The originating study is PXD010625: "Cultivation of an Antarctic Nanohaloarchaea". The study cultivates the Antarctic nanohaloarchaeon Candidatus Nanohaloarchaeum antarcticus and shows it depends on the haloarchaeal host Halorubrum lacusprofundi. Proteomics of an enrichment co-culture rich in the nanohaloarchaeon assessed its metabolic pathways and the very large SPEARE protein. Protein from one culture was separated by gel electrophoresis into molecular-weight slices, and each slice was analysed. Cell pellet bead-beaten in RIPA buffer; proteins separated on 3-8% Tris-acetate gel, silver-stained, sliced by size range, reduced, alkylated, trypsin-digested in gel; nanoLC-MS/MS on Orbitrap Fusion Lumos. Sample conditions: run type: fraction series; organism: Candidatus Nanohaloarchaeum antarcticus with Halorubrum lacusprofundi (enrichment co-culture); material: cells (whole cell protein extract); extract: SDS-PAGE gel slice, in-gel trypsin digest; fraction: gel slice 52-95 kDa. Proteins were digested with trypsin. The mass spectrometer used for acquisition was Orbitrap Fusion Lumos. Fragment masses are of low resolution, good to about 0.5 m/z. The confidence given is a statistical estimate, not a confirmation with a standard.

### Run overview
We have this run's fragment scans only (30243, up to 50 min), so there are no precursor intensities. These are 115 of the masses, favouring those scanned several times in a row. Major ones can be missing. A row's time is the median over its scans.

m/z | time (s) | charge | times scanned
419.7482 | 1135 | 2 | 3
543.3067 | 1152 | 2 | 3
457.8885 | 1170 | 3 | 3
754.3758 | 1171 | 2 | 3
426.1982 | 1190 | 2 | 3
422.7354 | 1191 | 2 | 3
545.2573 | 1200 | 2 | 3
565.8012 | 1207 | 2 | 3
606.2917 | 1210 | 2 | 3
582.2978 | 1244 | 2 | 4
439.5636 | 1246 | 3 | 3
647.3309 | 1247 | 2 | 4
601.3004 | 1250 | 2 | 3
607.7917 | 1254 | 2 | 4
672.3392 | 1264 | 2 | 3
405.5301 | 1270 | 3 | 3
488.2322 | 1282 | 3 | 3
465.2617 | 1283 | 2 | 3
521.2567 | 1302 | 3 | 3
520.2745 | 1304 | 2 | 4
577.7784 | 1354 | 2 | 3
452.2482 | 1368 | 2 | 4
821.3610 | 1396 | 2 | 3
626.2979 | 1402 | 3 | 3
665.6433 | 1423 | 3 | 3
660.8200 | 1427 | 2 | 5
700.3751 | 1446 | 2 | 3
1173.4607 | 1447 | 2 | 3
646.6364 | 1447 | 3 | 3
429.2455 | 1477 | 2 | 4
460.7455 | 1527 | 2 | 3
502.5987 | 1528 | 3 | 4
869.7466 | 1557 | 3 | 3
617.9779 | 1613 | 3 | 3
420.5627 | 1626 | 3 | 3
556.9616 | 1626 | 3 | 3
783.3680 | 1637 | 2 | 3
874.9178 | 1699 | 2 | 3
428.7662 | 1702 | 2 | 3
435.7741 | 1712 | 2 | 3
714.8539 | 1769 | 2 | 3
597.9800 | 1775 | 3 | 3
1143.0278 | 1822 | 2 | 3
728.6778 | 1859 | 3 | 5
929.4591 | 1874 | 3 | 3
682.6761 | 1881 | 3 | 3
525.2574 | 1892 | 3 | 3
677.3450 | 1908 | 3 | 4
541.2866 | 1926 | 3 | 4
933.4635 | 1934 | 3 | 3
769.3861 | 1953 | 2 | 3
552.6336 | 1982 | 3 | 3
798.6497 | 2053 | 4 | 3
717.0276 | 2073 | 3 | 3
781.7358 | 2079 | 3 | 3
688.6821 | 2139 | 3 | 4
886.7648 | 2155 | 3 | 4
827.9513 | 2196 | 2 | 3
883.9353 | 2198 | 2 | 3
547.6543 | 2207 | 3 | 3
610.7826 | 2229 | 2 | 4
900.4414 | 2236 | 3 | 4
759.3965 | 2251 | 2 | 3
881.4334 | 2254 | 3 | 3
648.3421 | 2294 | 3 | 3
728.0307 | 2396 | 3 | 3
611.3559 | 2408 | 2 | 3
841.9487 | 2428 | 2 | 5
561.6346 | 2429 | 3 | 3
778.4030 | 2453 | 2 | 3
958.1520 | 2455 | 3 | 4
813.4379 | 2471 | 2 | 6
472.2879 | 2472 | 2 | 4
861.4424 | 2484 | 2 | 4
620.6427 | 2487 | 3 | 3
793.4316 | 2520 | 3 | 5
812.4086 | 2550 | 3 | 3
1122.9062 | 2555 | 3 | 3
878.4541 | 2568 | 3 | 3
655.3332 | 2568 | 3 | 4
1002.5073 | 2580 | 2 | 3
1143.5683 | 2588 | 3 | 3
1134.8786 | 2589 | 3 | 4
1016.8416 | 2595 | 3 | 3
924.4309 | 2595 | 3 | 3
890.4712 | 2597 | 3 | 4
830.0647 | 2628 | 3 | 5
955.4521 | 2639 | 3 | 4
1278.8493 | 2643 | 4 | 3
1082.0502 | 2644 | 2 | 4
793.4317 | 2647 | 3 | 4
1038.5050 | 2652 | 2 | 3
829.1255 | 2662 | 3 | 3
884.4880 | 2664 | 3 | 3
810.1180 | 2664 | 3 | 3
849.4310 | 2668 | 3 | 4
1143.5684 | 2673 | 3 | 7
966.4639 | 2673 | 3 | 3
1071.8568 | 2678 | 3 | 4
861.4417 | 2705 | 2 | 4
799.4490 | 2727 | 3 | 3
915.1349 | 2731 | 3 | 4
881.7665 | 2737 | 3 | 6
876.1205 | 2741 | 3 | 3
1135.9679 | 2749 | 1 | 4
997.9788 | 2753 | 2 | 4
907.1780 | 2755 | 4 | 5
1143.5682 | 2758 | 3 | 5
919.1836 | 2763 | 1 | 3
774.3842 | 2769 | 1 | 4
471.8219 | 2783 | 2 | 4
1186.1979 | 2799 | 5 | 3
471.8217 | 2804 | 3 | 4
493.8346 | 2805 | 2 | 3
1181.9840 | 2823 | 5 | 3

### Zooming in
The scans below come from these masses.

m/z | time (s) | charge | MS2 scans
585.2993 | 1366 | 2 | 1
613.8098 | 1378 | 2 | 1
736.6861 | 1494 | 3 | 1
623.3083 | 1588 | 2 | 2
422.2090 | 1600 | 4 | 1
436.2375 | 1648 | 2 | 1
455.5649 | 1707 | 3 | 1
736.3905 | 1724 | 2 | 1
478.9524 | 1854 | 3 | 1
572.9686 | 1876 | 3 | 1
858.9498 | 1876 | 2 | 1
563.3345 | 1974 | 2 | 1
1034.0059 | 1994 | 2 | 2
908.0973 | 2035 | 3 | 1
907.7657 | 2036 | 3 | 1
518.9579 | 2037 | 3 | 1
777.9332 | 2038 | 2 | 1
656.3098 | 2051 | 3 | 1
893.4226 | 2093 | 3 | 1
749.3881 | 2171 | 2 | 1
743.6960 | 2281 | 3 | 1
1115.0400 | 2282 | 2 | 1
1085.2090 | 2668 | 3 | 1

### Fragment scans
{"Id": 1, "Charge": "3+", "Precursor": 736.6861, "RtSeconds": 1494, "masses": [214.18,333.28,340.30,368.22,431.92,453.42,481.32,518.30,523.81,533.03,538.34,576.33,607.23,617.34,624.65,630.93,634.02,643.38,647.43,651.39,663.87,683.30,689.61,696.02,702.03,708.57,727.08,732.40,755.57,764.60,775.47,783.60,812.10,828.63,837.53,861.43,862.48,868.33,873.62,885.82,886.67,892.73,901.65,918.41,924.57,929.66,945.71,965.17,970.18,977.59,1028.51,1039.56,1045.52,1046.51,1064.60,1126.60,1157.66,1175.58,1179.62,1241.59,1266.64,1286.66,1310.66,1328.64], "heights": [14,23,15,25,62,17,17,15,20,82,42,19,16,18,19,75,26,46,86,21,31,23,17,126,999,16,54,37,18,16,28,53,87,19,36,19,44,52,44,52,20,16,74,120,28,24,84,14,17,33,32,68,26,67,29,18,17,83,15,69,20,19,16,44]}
Proposed peptides: unassigned

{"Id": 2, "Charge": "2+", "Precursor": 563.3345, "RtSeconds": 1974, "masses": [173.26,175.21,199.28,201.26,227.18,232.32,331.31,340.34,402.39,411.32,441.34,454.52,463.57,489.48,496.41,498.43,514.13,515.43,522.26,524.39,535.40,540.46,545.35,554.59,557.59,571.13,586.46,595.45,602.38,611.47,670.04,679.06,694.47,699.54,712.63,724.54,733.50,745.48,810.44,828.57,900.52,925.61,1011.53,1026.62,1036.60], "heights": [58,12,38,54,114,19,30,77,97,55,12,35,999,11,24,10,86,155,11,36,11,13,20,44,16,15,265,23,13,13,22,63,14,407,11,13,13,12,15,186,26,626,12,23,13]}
Proposed peptides:
1. VTPELALAVGR: secure
Annotated peaks: 175.21 y1 | 331.31 y3 | 402.39 y4 | 515.43 y5 | 586.46 y6 | 699.54 y7 | 828.57 y8 | 925.61 y9 | 463.57 y9++ | 1026.62 y10 | 514.13 y10++ | 201.26 b2 | 611.47 b6 | 724.54 b7 | 454.52 y9-H2O++ | 173.26 a2 | 554.59 p-H2O++

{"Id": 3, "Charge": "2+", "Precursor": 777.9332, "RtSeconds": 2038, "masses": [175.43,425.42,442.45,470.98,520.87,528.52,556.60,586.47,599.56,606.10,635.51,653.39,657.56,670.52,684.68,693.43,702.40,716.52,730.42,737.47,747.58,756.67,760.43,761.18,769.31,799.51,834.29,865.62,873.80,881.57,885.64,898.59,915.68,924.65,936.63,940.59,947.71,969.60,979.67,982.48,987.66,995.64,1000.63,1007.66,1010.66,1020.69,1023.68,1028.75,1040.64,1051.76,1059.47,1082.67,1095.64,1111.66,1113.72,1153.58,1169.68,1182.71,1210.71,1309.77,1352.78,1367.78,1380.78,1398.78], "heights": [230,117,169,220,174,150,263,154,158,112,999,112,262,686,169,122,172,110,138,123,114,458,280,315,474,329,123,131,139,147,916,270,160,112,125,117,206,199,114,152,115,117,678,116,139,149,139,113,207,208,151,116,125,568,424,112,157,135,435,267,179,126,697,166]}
Proposed peptides:
1. GIDRIDEVAAAVVAR: secure
Annotated peaks: 586.47 y6 | 657.56 y7 | 756.67 y8 | 885.64 y9 | 1000.63 y10 | 1113.72 y11 | 635.51 y12++ | 442.45 b4 | 670.52 b6 | 799.51 b7 | 898.59 b8 | 969.60 b9 | 1040.64 b10 | 520.87 b10++ | 1111.66 b11 | 1210.71 b12 | 606.10 b12++ | 1309.77 b13 | 1380.78 b14 | 1367.78 y13-NH3 | 653.39 b6-NH3 | 881.57 b8-NH3 | 1023.68 b10-NH3 | 1182.71 a12 | 769.31 p-H2O++

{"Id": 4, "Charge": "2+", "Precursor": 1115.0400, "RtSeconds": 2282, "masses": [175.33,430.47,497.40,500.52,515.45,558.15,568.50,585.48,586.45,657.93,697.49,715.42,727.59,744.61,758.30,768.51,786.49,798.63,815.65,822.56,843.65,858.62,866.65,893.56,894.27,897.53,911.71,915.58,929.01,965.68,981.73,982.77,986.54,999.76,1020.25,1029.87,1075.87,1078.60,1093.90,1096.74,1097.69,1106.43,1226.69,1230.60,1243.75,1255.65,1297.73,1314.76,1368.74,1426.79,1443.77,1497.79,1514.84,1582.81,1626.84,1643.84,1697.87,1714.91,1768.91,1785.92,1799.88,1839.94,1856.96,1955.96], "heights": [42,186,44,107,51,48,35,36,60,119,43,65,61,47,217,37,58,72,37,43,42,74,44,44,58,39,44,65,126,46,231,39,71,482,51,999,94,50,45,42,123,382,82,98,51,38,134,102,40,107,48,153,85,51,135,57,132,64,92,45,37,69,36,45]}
Proposed peptides:
1. GDSIAAAEAEAEDALAAAGDRVR: secure
Annotated peaks: 175.33 y1 | 430.47 y3 | 744.61 y7 | 815.65 y8 | 999.76 y10 | 1243.75 y12 | 1314.76 y13 | 657.93 y13++ | 1443.77 y14 | 1514.84 y15 | 758.30 y15++ | 1643.84 y16 | 822.56 y16++ | 1714.91 y17 | 1785.92 y18 | 893.56 y18++ | 1856.96 y19 | 929.01 y19++ | 515.45 b6 | 586.45 b7 | 715.42 b8 | 786.49 b9 | 915.58 b10 | 986.54 b11 | 1230.60 b13 | 1799.88 b20 | 1955.96 b21 | 585.48 y5-NH3 | 727.59 y7-NH3 | 798.63 y8-NH3 | 911.71 y9-NH3 | 981.73 y10-H2O | 1096.74 y11-H2O | 1097.69 y11-NH3 | 1226.69 y12-NH3 | 1297.73 y13-NH3 | 1426.79 y14-NH3 | 1497.79 y15-NH3 | 1626.84 y16-NH3 | 1697.87 y17-NH3 | 1768.91 y18-NH3 | 1839.94 y19-NH3 | 1020.25 y21-H2O++ | 497.40 b6-H2O | 568.50 b7-H2O | 697.49 b8-H2O | 768.51 b9-H2O | 897.53 b10-H2O | 1106.43 p-H2O++ | 982.77 y10-H2O 13C

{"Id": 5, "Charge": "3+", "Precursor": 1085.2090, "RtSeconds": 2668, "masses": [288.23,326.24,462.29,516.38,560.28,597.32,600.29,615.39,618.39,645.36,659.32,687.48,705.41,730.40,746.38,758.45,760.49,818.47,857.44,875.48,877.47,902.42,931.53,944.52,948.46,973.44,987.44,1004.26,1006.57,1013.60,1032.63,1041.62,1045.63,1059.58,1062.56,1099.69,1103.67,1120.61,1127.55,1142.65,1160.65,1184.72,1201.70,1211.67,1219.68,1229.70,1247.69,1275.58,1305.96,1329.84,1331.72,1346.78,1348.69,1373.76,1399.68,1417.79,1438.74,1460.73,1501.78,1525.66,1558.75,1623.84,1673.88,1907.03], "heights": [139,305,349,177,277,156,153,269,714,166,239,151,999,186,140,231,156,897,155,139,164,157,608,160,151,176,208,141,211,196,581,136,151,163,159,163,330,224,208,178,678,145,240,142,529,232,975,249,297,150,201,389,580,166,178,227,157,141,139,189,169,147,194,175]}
Proposed peptides:
1. SSLLDVDFENVEPIDYAVSGATLLSGVNSGGK: secure
Annotated peaks: 462.29 y5 | 618.39 y7 | 705.41 y8 | 818.47 y9 | 931.53 y10 | 1032.63 y11 | 1103.67 y12 | 1160.65 y13 | 1247.69 y14 | 1346.78 y15 | 1417.79 y16 | 288.23 b3 | 516.38 b5 | 615.39 b6 | 730.40 b7 | 877.47 b8 | 1006.57 b9 | 1120.61 b10 | 1219.68 b11 | 1348.69 b12 | 1558.75 b14 | 1673.88 b15 | 1004.26 b18++ | 1275.58 b24++ | 1525.66 b30++ | 600.29 y7-H2O | 687.48 y8-H2O | 1142.65 y13-H2O | 1229.70 y14-H2O | 1329.84 y15-NH3 | 944.52 y20-H2O++ | 597.32 b6-H2O | 1201.70 b11-H2O | 1331.72 b12-NH3

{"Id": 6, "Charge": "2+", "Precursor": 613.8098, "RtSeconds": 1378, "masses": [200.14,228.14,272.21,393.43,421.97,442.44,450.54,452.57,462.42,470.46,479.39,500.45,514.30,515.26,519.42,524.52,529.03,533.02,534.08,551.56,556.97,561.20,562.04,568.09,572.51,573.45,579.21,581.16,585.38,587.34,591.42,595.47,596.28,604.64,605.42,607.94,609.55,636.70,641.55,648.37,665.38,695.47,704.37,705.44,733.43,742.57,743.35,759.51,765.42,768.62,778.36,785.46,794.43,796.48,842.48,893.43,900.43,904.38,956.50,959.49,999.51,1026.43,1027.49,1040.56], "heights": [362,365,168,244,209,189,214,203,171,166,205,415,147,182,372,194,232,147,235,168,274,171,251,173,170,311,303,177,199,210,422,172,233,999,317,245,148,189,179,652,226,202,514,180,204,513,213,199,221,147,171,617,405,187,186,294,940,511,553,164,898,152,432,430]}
Proposed peptides:
1. [+57.0215]-GLVDHGESVTR: favoured
Annotated peaks: 462.42 y4 | 591.42 y5 | 648.37 y6 | 785.46 y7 | 393.43 y7++ | 900.43 y8 | 999.51 y9 | 500.45 y9++ | 556.97 y10++ | 228.14 b2 | 579.21 b5 | 765.42 b7 | 561.20 b5-H2O | 200.14 a2 | 604.64 p-H2O++

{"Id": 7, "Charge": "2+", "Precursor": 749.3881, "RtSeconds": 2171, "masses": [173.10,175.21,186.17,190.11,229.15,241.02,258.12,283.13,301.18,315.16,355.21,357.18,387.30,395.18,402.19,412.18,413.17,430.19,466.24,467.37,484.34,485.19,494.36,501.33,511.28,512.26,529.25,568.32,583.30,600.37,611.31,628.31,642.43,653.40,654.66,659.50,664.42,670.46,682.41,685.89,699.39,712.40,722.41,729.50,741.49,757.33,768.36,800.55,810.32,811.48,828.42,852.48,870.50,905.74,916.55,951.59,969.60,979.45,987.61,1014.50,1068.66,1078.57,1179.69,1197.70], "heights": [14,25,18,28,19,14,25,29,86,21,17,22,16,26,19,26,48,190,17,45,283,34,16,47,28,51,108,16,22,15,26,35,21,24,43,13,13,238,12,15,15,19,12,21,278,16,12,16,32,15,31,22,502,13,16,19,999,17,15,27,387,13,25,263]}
Proposed peptides:
1. DGQEVVEAWPVIR: secure
Annotated peaks: 175.21 y1 | 387.30 y3 | 484.34 y4 | 670.46 y5 | 741.49 y6 | 870.50 y7 | 969.60 y8 | 1068.66 y9 | 1197.70 y10 | 301.18 b3 | 430.19 b4 | 529.25 b5 | 628.31 b6 | 757.33 b7 | 828.42 b8 | 1014.50 b9 | 467.37 y4-NH3 | 653.40 y5-NH3 | 852.48 y7-H2O | 1179.69 y10-H2O | 283.13 b3-H2O | 412.18 b4-H2O | 413.17 b4-NH3 | 511.28 b5-H2O | 512.26 b5-NH3 | 611.31 b6-NH3 | 810.32 b8-H2O | 501.33 a5 | 485.19 y4 13C

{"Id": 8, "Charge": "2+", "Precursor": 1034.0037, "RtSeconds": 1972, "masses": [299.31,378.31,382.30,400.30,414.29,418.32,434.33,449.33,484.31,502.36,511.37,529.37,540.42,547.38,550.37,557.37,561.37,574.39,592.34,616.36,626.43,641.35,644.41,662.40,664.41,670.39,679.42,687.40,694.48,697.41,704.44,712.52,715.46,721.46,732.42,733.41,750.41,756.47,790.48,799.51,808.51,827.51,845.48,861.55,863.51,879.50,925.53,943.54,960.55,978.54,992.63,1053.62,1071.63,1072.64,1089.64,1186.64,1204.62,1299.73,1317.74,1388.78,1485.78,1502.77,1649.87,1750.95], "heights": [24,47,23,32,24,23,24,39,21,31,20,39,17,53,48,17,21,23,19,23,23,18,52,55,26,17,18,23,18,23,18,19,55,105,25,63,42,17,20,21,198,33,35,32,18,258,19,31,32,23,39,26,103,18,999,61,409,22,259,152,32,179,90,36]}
Proposed peptides:
1. GTSATFNALDPIASGNTASGSK: secure
Annotated peaks: 378.31 y4 | 449.33 y5 | 550.37 y6 | 664.41 y7 | 721.46 y8 | 808.51 y9 | 879.50 y10 | 992.63 y11 | 1089.64 y12 | 1204.62 y13 | 1317.74 y14 | 1388.78 y15 | 1502.77 y16 | 1649.87 y17 | 1750.95 y18 | 418.32 b5 | 679.42 b7 | 750.41 b8 | 863.51 b9 | 978.54 b10 | 704.44 y8-NH3 | 790.48 y9-H2O | 861.55 y10-H2O | 1071.63 y12-H2O | 1186.64 y13-H2O | 1299.73 y14-H2O | 1485.78 y16-NH3 | 299.31 b4-H2O | 400.30 b5-H2O | 547.38 b6-H2O | 662.40 b7-NH3 | 732.42 b8-H2O | 733.41 b8-NH3 | 845.48 b9-H2O | 960.55 b10-H2O

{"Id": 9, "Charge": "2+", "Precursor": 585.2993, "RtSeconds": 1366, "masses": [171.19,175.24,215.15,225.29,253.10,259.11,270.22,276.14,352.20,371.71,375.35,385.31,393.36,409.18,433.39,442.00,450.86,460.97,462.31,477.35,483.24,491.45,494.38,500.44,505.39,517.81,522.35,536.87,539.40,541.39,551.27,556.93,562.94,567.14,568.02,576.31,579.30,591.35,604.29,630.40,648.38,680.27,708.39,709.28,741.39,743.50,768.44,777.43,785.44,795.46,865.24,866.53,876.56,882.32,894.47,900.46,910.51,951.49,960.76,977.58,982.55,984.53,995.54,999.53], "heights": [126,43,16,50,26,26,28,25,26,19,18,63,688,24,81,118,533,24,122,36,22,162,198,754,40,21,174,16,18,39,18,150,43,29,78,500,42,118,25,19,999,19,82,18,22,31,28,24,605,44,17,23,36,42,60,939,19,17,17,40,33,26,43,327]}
Proposed peptides:
1. GLVDHGESVTR: secure
Annotated peaks: 175.24 y1 | 276.14 y2 | 375.35 y3 | 462.31 y4 | 591.35 y5 | 648.38 y6 | 785.44 y7 | 393.36 y7++ | 900.46 y8 | 450.86 y8++ | 999.53 y9 | 500.44 y9++ | 556.93 y10++ | 171.19 b2 | 270.22 b3 | 385.31 b4 | 522.35 b5 | 579.30 b6 | 708.39 b7 | 795.46 b8 | 894.47 b9 | 995.54 b10 | 259.11 y2-NH3 | 630.40 y6-H2O | 768.44 y7-NH3 | 442.00 y8-H2O++ | 982.55 y9-NH3 | 491.45 y9-H2O++ | 777.43 b8-H2O | 876.56 b9-H2O | 977.58 b10-H2O | 494.38 a5 | 866.53 a9 | 576.31 p-H2O++ | 709.28 b7 13C

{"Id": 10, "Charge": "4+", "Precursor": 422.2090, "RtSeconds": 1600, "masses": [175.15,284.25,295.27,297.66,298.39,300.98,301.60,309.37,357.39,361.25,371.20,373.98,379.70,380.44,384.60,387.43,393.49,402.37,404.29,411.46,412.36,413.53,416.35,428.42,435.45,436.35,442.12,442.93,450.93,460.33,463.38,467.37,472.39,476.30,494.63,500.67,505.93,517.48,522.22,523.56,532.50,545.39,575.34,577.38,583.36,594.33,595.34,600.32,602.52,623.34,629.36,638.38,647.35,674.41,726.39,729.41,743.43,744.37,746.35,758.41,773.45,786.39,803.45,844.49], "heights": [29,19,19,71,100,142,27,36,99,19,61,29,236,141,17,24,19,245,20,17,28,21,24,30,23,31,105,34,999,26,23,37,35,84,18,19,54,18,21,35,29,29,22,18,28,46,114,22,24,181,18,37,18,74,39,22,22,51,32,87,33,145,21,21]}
Proposed peptides:
1. GFRDFYPGEQSARR: secure
Annotated peaks: 175.15 y1 | 746.35 y6 | 803.45 y7 | 450.93 y8++ | 300.98 y8+++ | 532.50 y9++ | 476.30 b4 | 623.34 b5 | 786.39 b6 | 595.34 a5 | 758.41 a6 | 402.37 y3 or y7++ | 442.12 b7++ or y8-H2O++

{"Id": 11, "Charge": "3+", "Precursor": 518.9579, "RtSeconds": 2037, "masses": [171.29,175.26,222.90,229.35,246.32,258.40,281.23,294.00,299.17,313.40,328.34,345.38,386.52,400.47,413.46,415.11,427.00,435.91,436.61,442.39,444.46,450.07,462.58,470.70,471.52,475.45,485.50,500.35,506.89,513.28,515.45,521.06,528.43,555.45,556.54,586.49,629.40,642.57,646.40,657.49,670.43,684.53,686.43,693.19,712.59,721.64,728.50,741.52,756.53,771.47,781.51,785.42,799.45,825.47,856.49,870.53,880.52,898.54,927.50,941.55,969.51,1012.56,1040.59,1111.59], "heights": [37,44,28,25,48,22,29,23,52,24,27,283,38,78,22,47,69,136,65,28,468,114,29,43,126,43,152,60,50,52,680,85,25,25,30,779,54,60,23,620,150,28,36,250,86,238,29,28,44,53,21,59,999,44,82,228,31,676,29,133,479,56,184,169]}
The same neutral mass as scan 3, in a different charge state and at about the same time. Recurring here: that scan's b8, b9, b10, b10++, b11, y6, y7 and y8.
Proposed peptides:
1. GIDRIDEVAAAVVAR: secure
Annotated peaks: 175.26 y1 | 246.32 y2 | 345.38 y3 | 444.46 y4 | 515.45 y5 | 586.49 y6 | 657.49 y7 | 756.53 y8 | 693.19 y13++ | 171.29 b2 | 442.39 b4 | 555.45 b5 | 670.43 b6 | 799.45 b7 | 400.47 b7++ | 898.54 b8 | 450.07 b8++ | 969.51 b9 | 485.50 b9++ | 1040.59 b10 | 521.06 b10++ | 1111.59 b11 | 556.54 b11++ | 880.52 b8-H2O | 870.53 a8 | 941.55 a9

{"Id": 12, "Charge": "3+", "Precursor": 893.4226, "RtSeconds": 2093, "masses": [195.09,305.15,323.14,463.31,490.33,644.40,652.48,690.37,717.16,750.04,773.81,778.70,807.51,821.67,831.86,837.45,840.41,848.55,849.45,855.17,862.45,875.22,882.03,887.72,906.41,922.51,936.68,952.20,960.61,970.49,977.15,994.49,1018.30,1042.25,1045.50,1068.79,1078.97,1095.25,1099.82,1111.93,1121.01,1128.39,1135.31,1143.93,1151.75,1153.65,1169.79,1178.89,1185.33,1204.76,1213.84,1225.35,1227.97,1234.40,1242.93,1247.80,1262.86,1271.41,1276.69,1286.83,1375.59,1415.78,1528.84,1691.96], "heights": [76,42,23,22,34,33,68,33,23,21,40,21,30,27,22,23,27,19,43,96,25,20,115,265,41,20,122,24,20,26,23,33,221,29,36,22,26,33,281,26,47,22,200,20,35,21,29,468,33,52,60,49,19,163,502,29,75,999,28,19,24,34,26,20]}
Proposed peptides:
1. HGQSAYYYYLEQLRSEAEISRD: secure
Annotated peaks: 490.33 y4 | 690.37 y6 | 906.41 y8 | 652.48 y11++ | 717.16 y12++ | 855.17 y14++ | 936.68 y15++ | 1018.30 y16++ | 1099.82 y17++ | 1135.31 y18++ | 1178.89 y19++ | 1242.93 y20++ | 1271.41 y21++ | 195.09 b2 | 323.14 b3 | 644.40 b6 | 807.51 b7 | 970.49 b8 | 1375.59 b11 | 1095.25 b18++ | 1151.75 b19++ | 1045.50 y9-NH3 | 1234.40 y20-NH3++ | 305.15 b3-H2O | 463.31 b5-H2O | 887.72 p-H2O+++

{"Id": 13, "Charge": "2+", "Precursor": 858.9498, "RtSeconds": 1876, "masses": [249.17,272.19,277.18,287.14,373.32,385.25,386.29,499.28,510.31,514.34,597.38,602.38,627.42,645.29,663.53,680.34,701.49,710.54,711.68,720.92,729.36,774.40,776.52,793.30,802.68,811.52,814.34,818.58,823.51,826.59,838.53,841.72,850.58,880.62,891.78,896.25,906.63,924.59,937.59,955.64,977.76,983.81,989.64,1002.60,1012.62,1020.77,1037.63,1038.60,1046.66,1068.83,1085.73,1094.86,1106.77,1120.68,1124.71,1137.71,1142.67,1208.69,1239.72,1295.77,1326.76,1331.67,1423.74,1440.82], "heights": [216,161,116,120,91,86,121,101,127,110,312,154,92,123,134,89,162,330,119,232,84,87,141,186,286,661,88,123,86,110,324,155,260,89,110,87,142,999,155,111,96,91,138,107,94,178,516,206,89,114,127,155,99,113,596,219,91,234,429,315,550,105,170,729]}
Proposed peptides:
1. IYNSDSILTLSHTPR: secure
Annotated peaks: 272.19 y2 | 373.32 y3 | 510.31 y4 | 597.38 y5 | 710.54 y6 | 811.52 y7 | 924.59 y8 | 1037.63 y9 | 1124.71 y10 | 1239.72 y11 | 1326.76 y12 | 1440.82 y13 | 720.92 y13++ | 802.68 y14++ | 277.18 b2 | 680.34 b6 | 1120.68 b10 | 1423.74 y13-NH3 | 989.64 b9-H2O | 249.17 a2 | 906.63 b8 or y8-H2O | 711.68 y6 13C | 1038.60 y9 13C

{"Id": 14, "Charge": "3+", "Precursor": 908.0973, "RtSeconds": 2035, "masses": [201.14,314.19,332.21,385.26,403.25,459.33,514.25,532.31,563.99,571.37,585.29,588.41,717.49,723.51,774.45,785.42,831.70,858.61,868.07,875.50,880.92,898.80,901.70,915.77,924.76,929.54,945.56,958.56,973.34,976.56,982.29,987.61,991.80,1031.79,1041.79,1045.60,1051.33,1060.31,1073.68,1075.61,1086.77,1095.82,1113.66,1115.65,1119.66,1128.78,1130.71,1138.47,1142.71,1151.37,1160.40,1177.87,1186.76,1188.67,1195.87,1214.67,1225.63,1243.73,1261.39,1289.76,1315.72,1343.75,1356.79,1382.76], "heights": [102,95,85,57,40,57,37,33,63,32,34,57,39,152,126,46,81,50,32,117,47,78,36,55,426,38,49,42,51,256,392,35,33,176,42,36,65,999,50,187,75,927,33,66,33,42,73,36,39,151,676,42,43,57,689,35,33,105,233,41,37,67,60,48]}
Proposed peptides:
1. EAMAEAGVDWTDRTLVTTGEEGNLR as its M+1 isotope: secure
Annotated peaks: 459.33 y4 | 588.41 y5 | 717.49 y6 | 774.45 y7 | 875.50 y8 | 976.56 y9 | 1075.61 y10 | 1188.67 y11 | 1289.76 y12 | 723.51 y13++ | 831.70 y15++ | 924.76 y16++ | 982.29 y17++ | 1031.79 y18++ | 1060.31 y19++ | 1095.82 y20++ | 1195.87 y22++ | 1261.39 y23++ | 201.14 b2 | 332.21 b3 | 403.25 b4 | 532.31 b5 | 571.37 y5-NH3 | 958.56 y9-H2O | 314.19 b3-H2O | 514.25 b5-H2O | 585.29 b6-H2O | 1160.40 y21++ or b22++

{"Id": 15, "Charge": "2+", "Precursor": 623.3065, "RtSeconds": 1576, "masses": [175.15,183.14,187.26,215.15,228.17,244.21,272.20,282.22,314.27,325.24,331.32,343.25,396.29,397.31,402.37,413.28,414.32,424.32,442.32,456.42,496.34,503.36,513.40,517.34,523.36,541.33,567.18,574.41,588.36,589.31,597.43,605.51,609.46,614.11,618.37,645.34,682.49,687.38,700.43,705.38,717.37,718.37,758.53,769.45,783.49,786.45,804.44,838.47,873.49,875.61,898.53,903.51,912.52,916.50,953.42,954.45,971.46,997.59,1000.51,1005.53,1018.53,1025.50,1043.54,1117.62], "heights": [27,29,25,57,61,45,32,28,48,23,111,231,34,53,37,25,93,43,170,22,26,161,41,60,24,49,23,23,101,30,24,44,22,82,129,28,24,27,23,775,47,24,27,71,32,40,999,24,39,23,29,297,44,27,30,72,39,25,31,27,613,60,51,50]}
Proposed peptides:
1. GAVDVVSDGDGVR: secure
Annotated peaks: 175.15 y1 | 331.32 y3 | 503.36 y5 | 618.37 y6 | 705.38 y7 | 804.44 y8 | 903.51 y9 | 1018.53 y10 | 1117.62 y11 | 228.17 b3 | 343.25 b4 | 442.32 b5 | 541.33 b6 | 314.27 y3-NH3 | 687.38 y7-H2O | 786.45 y8-H2O | 1000.51 y10-H2O | 325.24 b4-H2O | 424.32 b5-H2O | 523.36 b6-H2O | 954.45 b11-H2O | 414.32 a5 | 513.40 a6 | 1043.54 a12 | 614.11 p-H2O++

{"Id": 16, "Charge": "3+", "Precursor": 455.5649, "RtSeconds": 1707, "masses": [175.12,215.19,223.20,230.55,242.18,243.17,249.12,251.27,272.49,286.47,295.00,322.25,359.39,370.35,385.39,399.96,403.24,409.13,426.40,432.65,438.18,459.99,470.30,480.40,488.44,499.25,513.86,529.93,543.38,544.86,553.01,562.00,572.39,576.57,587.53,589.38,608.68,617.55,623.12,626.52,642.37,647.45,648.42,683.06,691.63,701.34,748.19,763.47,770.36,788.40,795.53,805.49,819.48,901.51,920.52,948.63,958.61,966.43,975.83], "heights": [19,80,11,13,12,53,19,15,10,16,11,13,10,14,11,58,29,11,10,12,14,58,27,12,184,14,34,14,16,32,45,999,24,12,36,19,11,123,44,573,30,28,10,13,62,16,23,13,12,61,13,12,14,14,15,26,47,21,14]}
Proposed peptides:
1. IEFGLSEERER: secure
Annotated peaks: 403.24 y6++ | 459.99 y7++ | 488.44 y8++ | 562.00 y9++ | 626.52 y10++ | 243.17 b2 | 647.45 b6 | 572.39 y4-NH3 | 788.40 y6-NH3 | 617.55 y10-H2O++ | 215.19 a2 | 648.42 b6 13C

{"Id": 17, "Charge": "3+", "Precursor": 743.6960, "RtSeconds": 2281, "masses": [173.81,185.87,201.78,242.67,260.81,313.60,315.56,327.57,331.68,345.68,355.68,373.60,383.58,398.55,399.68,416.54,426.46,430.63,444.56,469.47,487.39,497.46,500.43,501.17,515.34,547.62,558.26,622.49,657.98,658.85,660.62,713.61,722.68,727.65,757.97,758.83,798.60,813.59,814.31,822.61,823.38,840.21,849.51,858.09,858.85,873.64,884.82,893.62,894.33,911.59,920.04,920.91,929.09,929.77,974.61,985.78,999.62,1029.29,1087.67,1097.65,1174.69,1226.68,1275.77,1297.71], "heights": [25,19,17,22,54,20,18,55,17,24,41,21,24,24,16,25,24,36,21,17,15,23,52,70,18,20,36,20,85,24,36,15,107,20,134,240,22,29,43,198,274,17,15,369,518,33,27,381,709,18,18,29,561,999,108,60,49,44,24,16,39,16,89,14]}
The same neutral mass as scan 4, at another charge and at about the same time. Recurring here: that scan's y10, y13++, y15++, y16++, y18++ and y19++.
Proposed peptides:
1. GDSIAAAEAEAEDALAAAGDRVR: secure
Annotated peaks: 999.62 y10 | 500.43 y10++ | 657.98 y13++ | 722.68 y14++ | 757.97 y15++ | 822.61 y16++ | 858.09 y17++ | 893.62 y18++ | 929.09 y19++ | 985.78 y20++ | 1029.29 y21++

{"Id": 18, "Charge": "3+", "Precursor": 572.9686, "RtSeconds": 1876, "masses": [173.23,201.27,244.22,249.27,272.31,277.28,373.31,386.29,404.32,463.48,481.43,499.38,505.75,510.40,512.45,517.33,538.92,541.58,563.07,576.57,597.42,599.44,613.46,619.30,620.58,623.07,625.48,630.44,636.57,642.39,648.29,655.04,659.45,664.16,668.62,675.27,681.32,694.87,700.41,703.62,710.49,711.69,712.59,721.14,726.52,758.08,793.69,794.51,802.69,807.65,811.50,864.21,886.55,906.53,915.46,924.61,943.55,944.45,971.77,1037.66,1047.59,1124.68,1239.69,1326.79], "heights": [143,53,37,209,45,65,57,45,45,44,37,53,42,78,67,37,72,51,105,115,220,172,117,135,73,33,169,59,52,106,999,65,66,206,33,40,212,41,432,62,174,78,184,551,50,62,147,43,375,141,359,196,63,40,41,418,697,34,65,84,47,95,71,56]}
Same neutral mass as scan 13, at another charge and at about the same time. The peaks in common include that scan's y6, y7, y8, y9, y10, y11, y13++ and y14++.
Proposed peptides:
1. IYNSDSILTLSHTPR: secure
Annotated peaks: 272.31 y2 | 510.40 y4 | 597.42 y5 | 710.49 y6 | 811.50 y7 | 924.61 y8 | 1037.66 y9 | 1124.68 y10 | 563.07 y10++ | 1239.69 y11 | 620.58 y11++ | 721.14 y13++ | 802.69 y14++ | 277.28 b2 | 906.53 b8 | 655.04 y12-H2O++ | 793.69 y14-H2O++ | 249.27 a2 | 664.16 y12++ or b12-H2O++ | 711.69 y6 13C

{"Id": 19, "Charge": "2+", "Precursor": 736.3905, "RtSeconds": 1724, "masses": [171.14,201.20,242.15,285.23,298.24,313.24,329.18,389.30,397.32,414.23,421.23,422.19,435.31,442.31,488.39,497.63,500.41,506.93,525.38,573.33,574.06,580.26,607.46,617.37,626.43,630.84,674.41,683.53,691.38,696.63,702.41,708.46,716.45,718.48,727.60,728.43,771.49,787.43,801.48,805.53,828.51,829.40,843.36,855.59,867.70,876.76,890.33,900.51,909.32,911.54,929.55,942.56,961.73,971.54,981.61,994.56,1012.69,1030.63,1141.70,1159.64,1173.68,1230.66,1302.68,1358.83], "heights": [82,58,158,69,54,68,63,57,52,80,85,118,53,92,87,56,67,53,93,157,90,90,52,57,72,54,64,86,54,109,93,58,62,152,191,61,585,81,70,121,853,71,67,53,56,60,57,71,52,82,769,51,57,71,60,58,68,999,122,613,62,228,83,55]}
Proposed peptides:
1. LGAAETTGPGEVLTR: secure
Annotated peaks: 389.30 y3 | 488.39 y4 | 617.37 y5 | 674.41 y6 | 771.49 y7 | 828.51 y8 | 929.55 y9 | 1030.63 y10 | 1159.64 y11 | 580.26 y11++ | 1230.66 y12 | 1358.83 y14 | 171.14 b2 | 242.15 b3 | 313.24 b4 | 442.31 b5 | 855.59 b10 | 911.54 y9-H2O | 1012.69 y10-H2O | 1141.70 y11-H2O | 525.38 b6-H2O | 626.43 b7-H2O | 683.53 b8-H2O | 285.23 a4 | 414.23 a5 | 727.60 p-H2O++ | 829.40 y8 13C

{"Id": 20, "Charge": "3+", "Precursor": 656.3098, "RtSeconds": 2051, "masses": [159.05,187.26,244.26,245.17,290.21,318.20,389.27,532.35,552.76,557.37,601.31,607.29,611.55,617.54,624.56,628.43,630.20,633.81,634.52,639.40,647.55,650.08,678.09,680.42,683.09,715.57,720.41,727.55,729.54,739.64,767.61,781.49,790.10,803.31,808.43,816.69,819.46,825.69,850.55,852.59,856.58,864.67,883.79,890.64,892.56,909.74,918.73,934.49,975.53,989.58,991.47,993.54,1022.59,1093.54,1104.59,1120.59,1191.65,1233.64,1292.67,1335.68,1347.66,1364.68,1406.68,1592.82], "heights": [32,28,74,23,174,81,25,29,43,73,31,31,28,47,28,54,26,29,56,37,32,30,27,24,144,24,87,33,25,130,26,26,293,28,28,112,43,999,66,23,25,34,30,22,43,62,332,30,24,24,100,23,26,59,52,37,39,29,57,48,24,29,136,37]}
Proposed peptides:
1. MWATIMEERFDAQNPK: secure
Annotated peaks: 244.26 y2 | 557.37 y5 | 819.46 y7 | 975.53 y8 | 1104.59 y9 | 552.76 y9++ | 1233.64 y10 | 617.54 y10++ | 1364.68 y11 | 683.09 y11++ | 739.64 y12++ | 790.10 y13++ | 825.69 y14++ | 918.73 y15++ | 318.20 b2 | 389.27 b3 | 1347.66 y11-NH3 | 816.69 y14-H2O++ | 639.40 b10-H2O++ | 290.21 a2 | 159.05 W immonium

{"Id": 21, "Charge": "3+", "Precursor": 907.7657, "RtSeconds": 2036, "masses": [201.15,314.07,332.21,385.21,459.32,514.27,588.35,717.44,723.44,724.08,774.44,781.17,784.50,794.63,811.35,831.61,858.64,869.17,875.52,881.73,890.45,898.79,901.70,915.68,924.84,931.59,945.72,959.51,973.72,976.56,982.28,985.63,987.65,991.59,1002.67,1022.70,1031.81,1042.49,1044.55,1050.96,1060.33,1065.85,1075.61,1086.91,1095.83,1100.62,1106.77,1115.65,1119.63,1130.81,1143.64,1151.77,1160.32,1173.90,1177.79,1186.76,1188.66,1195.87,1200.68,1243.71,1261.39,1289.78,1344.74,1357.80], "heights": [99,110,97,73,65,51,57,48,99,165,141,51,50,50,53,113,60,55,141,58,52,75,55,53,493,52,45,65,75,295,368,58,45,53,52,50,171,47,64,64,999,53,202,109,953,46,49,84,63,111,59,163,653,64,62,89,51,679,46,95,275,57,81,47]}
Proposed peptides:
1. EAMAEAGVDWTDRTLVTTGEEGNLR: secure
Annotated peaks: 459.32 y4 | 588.35 y5 | 717.44 y6 | 774.44 y7 | 875.52 y8 | 976.56 y9 | 1075.61 y10 | 1188.66 y11 | 1289.78 y12 | 723.44 y13++ | 781.17 y14++ | 831.61 y15++ | 924.84 y16++ | 982.28 y17++ | 1031.81 y18++ | 1060.33 y19++ | 1095.83 y20++ | 1160.32 y21++ | 1195.87 y22++ | 1261.39 y23++ | 201.15 b2 | 332.21 b3 | 959.51 y9-NH3 | 1022.70 y18-H2O++ | 1186.76 y22-H2O++ | 514.27 b5-H2O | 1042.49 b10-H2O | 1143.64 b11-H2O | 1151.77 b22-H2O++ or y21-NH3++

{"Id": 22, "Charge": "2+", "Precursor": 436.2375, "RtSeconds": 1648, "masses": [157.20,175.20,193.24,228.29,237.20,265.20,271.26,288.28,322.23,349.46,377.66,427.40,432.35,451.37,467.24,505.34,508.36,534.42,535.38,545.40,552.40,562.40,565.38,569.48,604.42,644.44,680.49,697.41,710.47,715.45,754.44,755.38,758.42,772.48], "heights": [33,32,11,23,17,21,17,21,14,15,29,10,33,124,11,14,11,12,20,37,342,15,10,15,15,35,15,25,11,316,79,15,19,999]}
Proposed peptides:
1. VGYTYLR: secure
Annotated peaks: 175.20 y1 | 288.28 y2 | 451.37 y3 | 552.40 y4 | 715.45 y5 | 772.48 y6 | 754.44 y6-H2O | 755.38 y6-H2O 13C

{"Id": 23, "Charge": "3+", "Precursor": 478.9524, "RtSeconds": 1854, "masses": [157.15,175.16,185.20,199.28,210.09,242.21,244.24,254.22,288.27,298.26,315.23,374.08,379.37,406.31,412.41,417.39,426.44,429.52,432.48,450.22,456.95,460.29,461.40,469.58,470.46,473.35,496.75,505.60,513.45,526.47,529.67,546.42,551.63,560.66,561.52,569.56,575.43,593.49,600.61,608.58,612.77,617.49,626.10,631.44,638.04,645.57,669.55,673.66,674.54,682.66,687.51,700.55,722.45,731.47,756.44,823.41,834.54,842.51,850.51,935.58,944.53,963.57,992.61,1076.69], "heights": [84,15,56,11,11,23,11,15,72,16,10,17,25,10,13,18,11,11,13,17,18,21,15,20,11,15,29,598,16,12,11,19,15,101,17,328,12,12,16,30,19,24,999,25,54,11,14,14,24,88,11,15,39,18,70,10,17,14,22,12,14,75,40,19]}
Proposed peptides:
1. ALLQPRPLEEIR: secure
Annotated peaks: 288.27 y2 | 756.44 y6 | 505.60 y8++ | 569.56 y9++ | 626.10 y10++ | 682.66 y11++ | 185.20 b2 | 992.61 y8-NH3 | 560.66 y9-H2O++ | 157.15 a2 or y1-H2O

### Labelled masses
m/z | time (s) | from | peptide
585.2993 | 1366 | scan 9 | GLVDHGESVTR
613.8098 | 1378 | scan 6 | [+57.0215]-GLVDHGESVTR (uncertain)
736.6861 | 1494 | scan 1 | unassigned
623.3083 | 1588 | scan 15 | GAVDVVSDGDGVR
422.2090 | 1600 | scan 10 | GFRDFYPGEQSARR
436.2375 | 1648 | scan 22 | VGYTYLR
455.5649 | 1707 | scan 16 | IEFGLSEERER
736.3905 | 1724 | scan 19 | LGAAETTGPGEVLTR
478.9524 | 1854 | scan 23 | ALLQPRPLEEIR
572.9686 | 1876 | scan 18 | IYNSDSILTLSHTPR
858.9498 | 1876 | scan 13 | IYNSDSILTLSHTPR
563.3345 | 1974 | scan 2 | VTPELALAVGR
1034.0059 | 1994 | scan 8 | GTSATFNALDPIASGNTASGSK
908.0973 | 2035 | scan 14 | EAMAEAGVDWTDRTLVTTGEEGNLR as its M+1 isotope
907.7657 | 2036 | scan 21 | EAMAEAGVDWTDRTLVTTGEEGNLR
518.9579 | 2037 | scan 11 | GIDRIDEVAAAVVAR
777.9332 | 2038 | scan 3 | GIDRIDEVAAAVVAR
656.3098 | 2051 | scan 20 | MWATIMEERFDAQNPK
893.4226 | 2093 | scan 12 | HGQSAYYYYLEQLRSEAEISRD
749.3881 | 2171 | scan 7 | DGQEVVEAWPVIR
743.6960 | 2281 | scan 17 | GDSIAAAEAEAEDALAAAGDRVR
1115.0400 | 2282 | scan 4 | GDSIAAAEAEAEDALAAAGDRVR
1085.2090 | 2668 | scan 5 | SSLLDVDFENVEPIDYAVSGATLLSGVNSGGK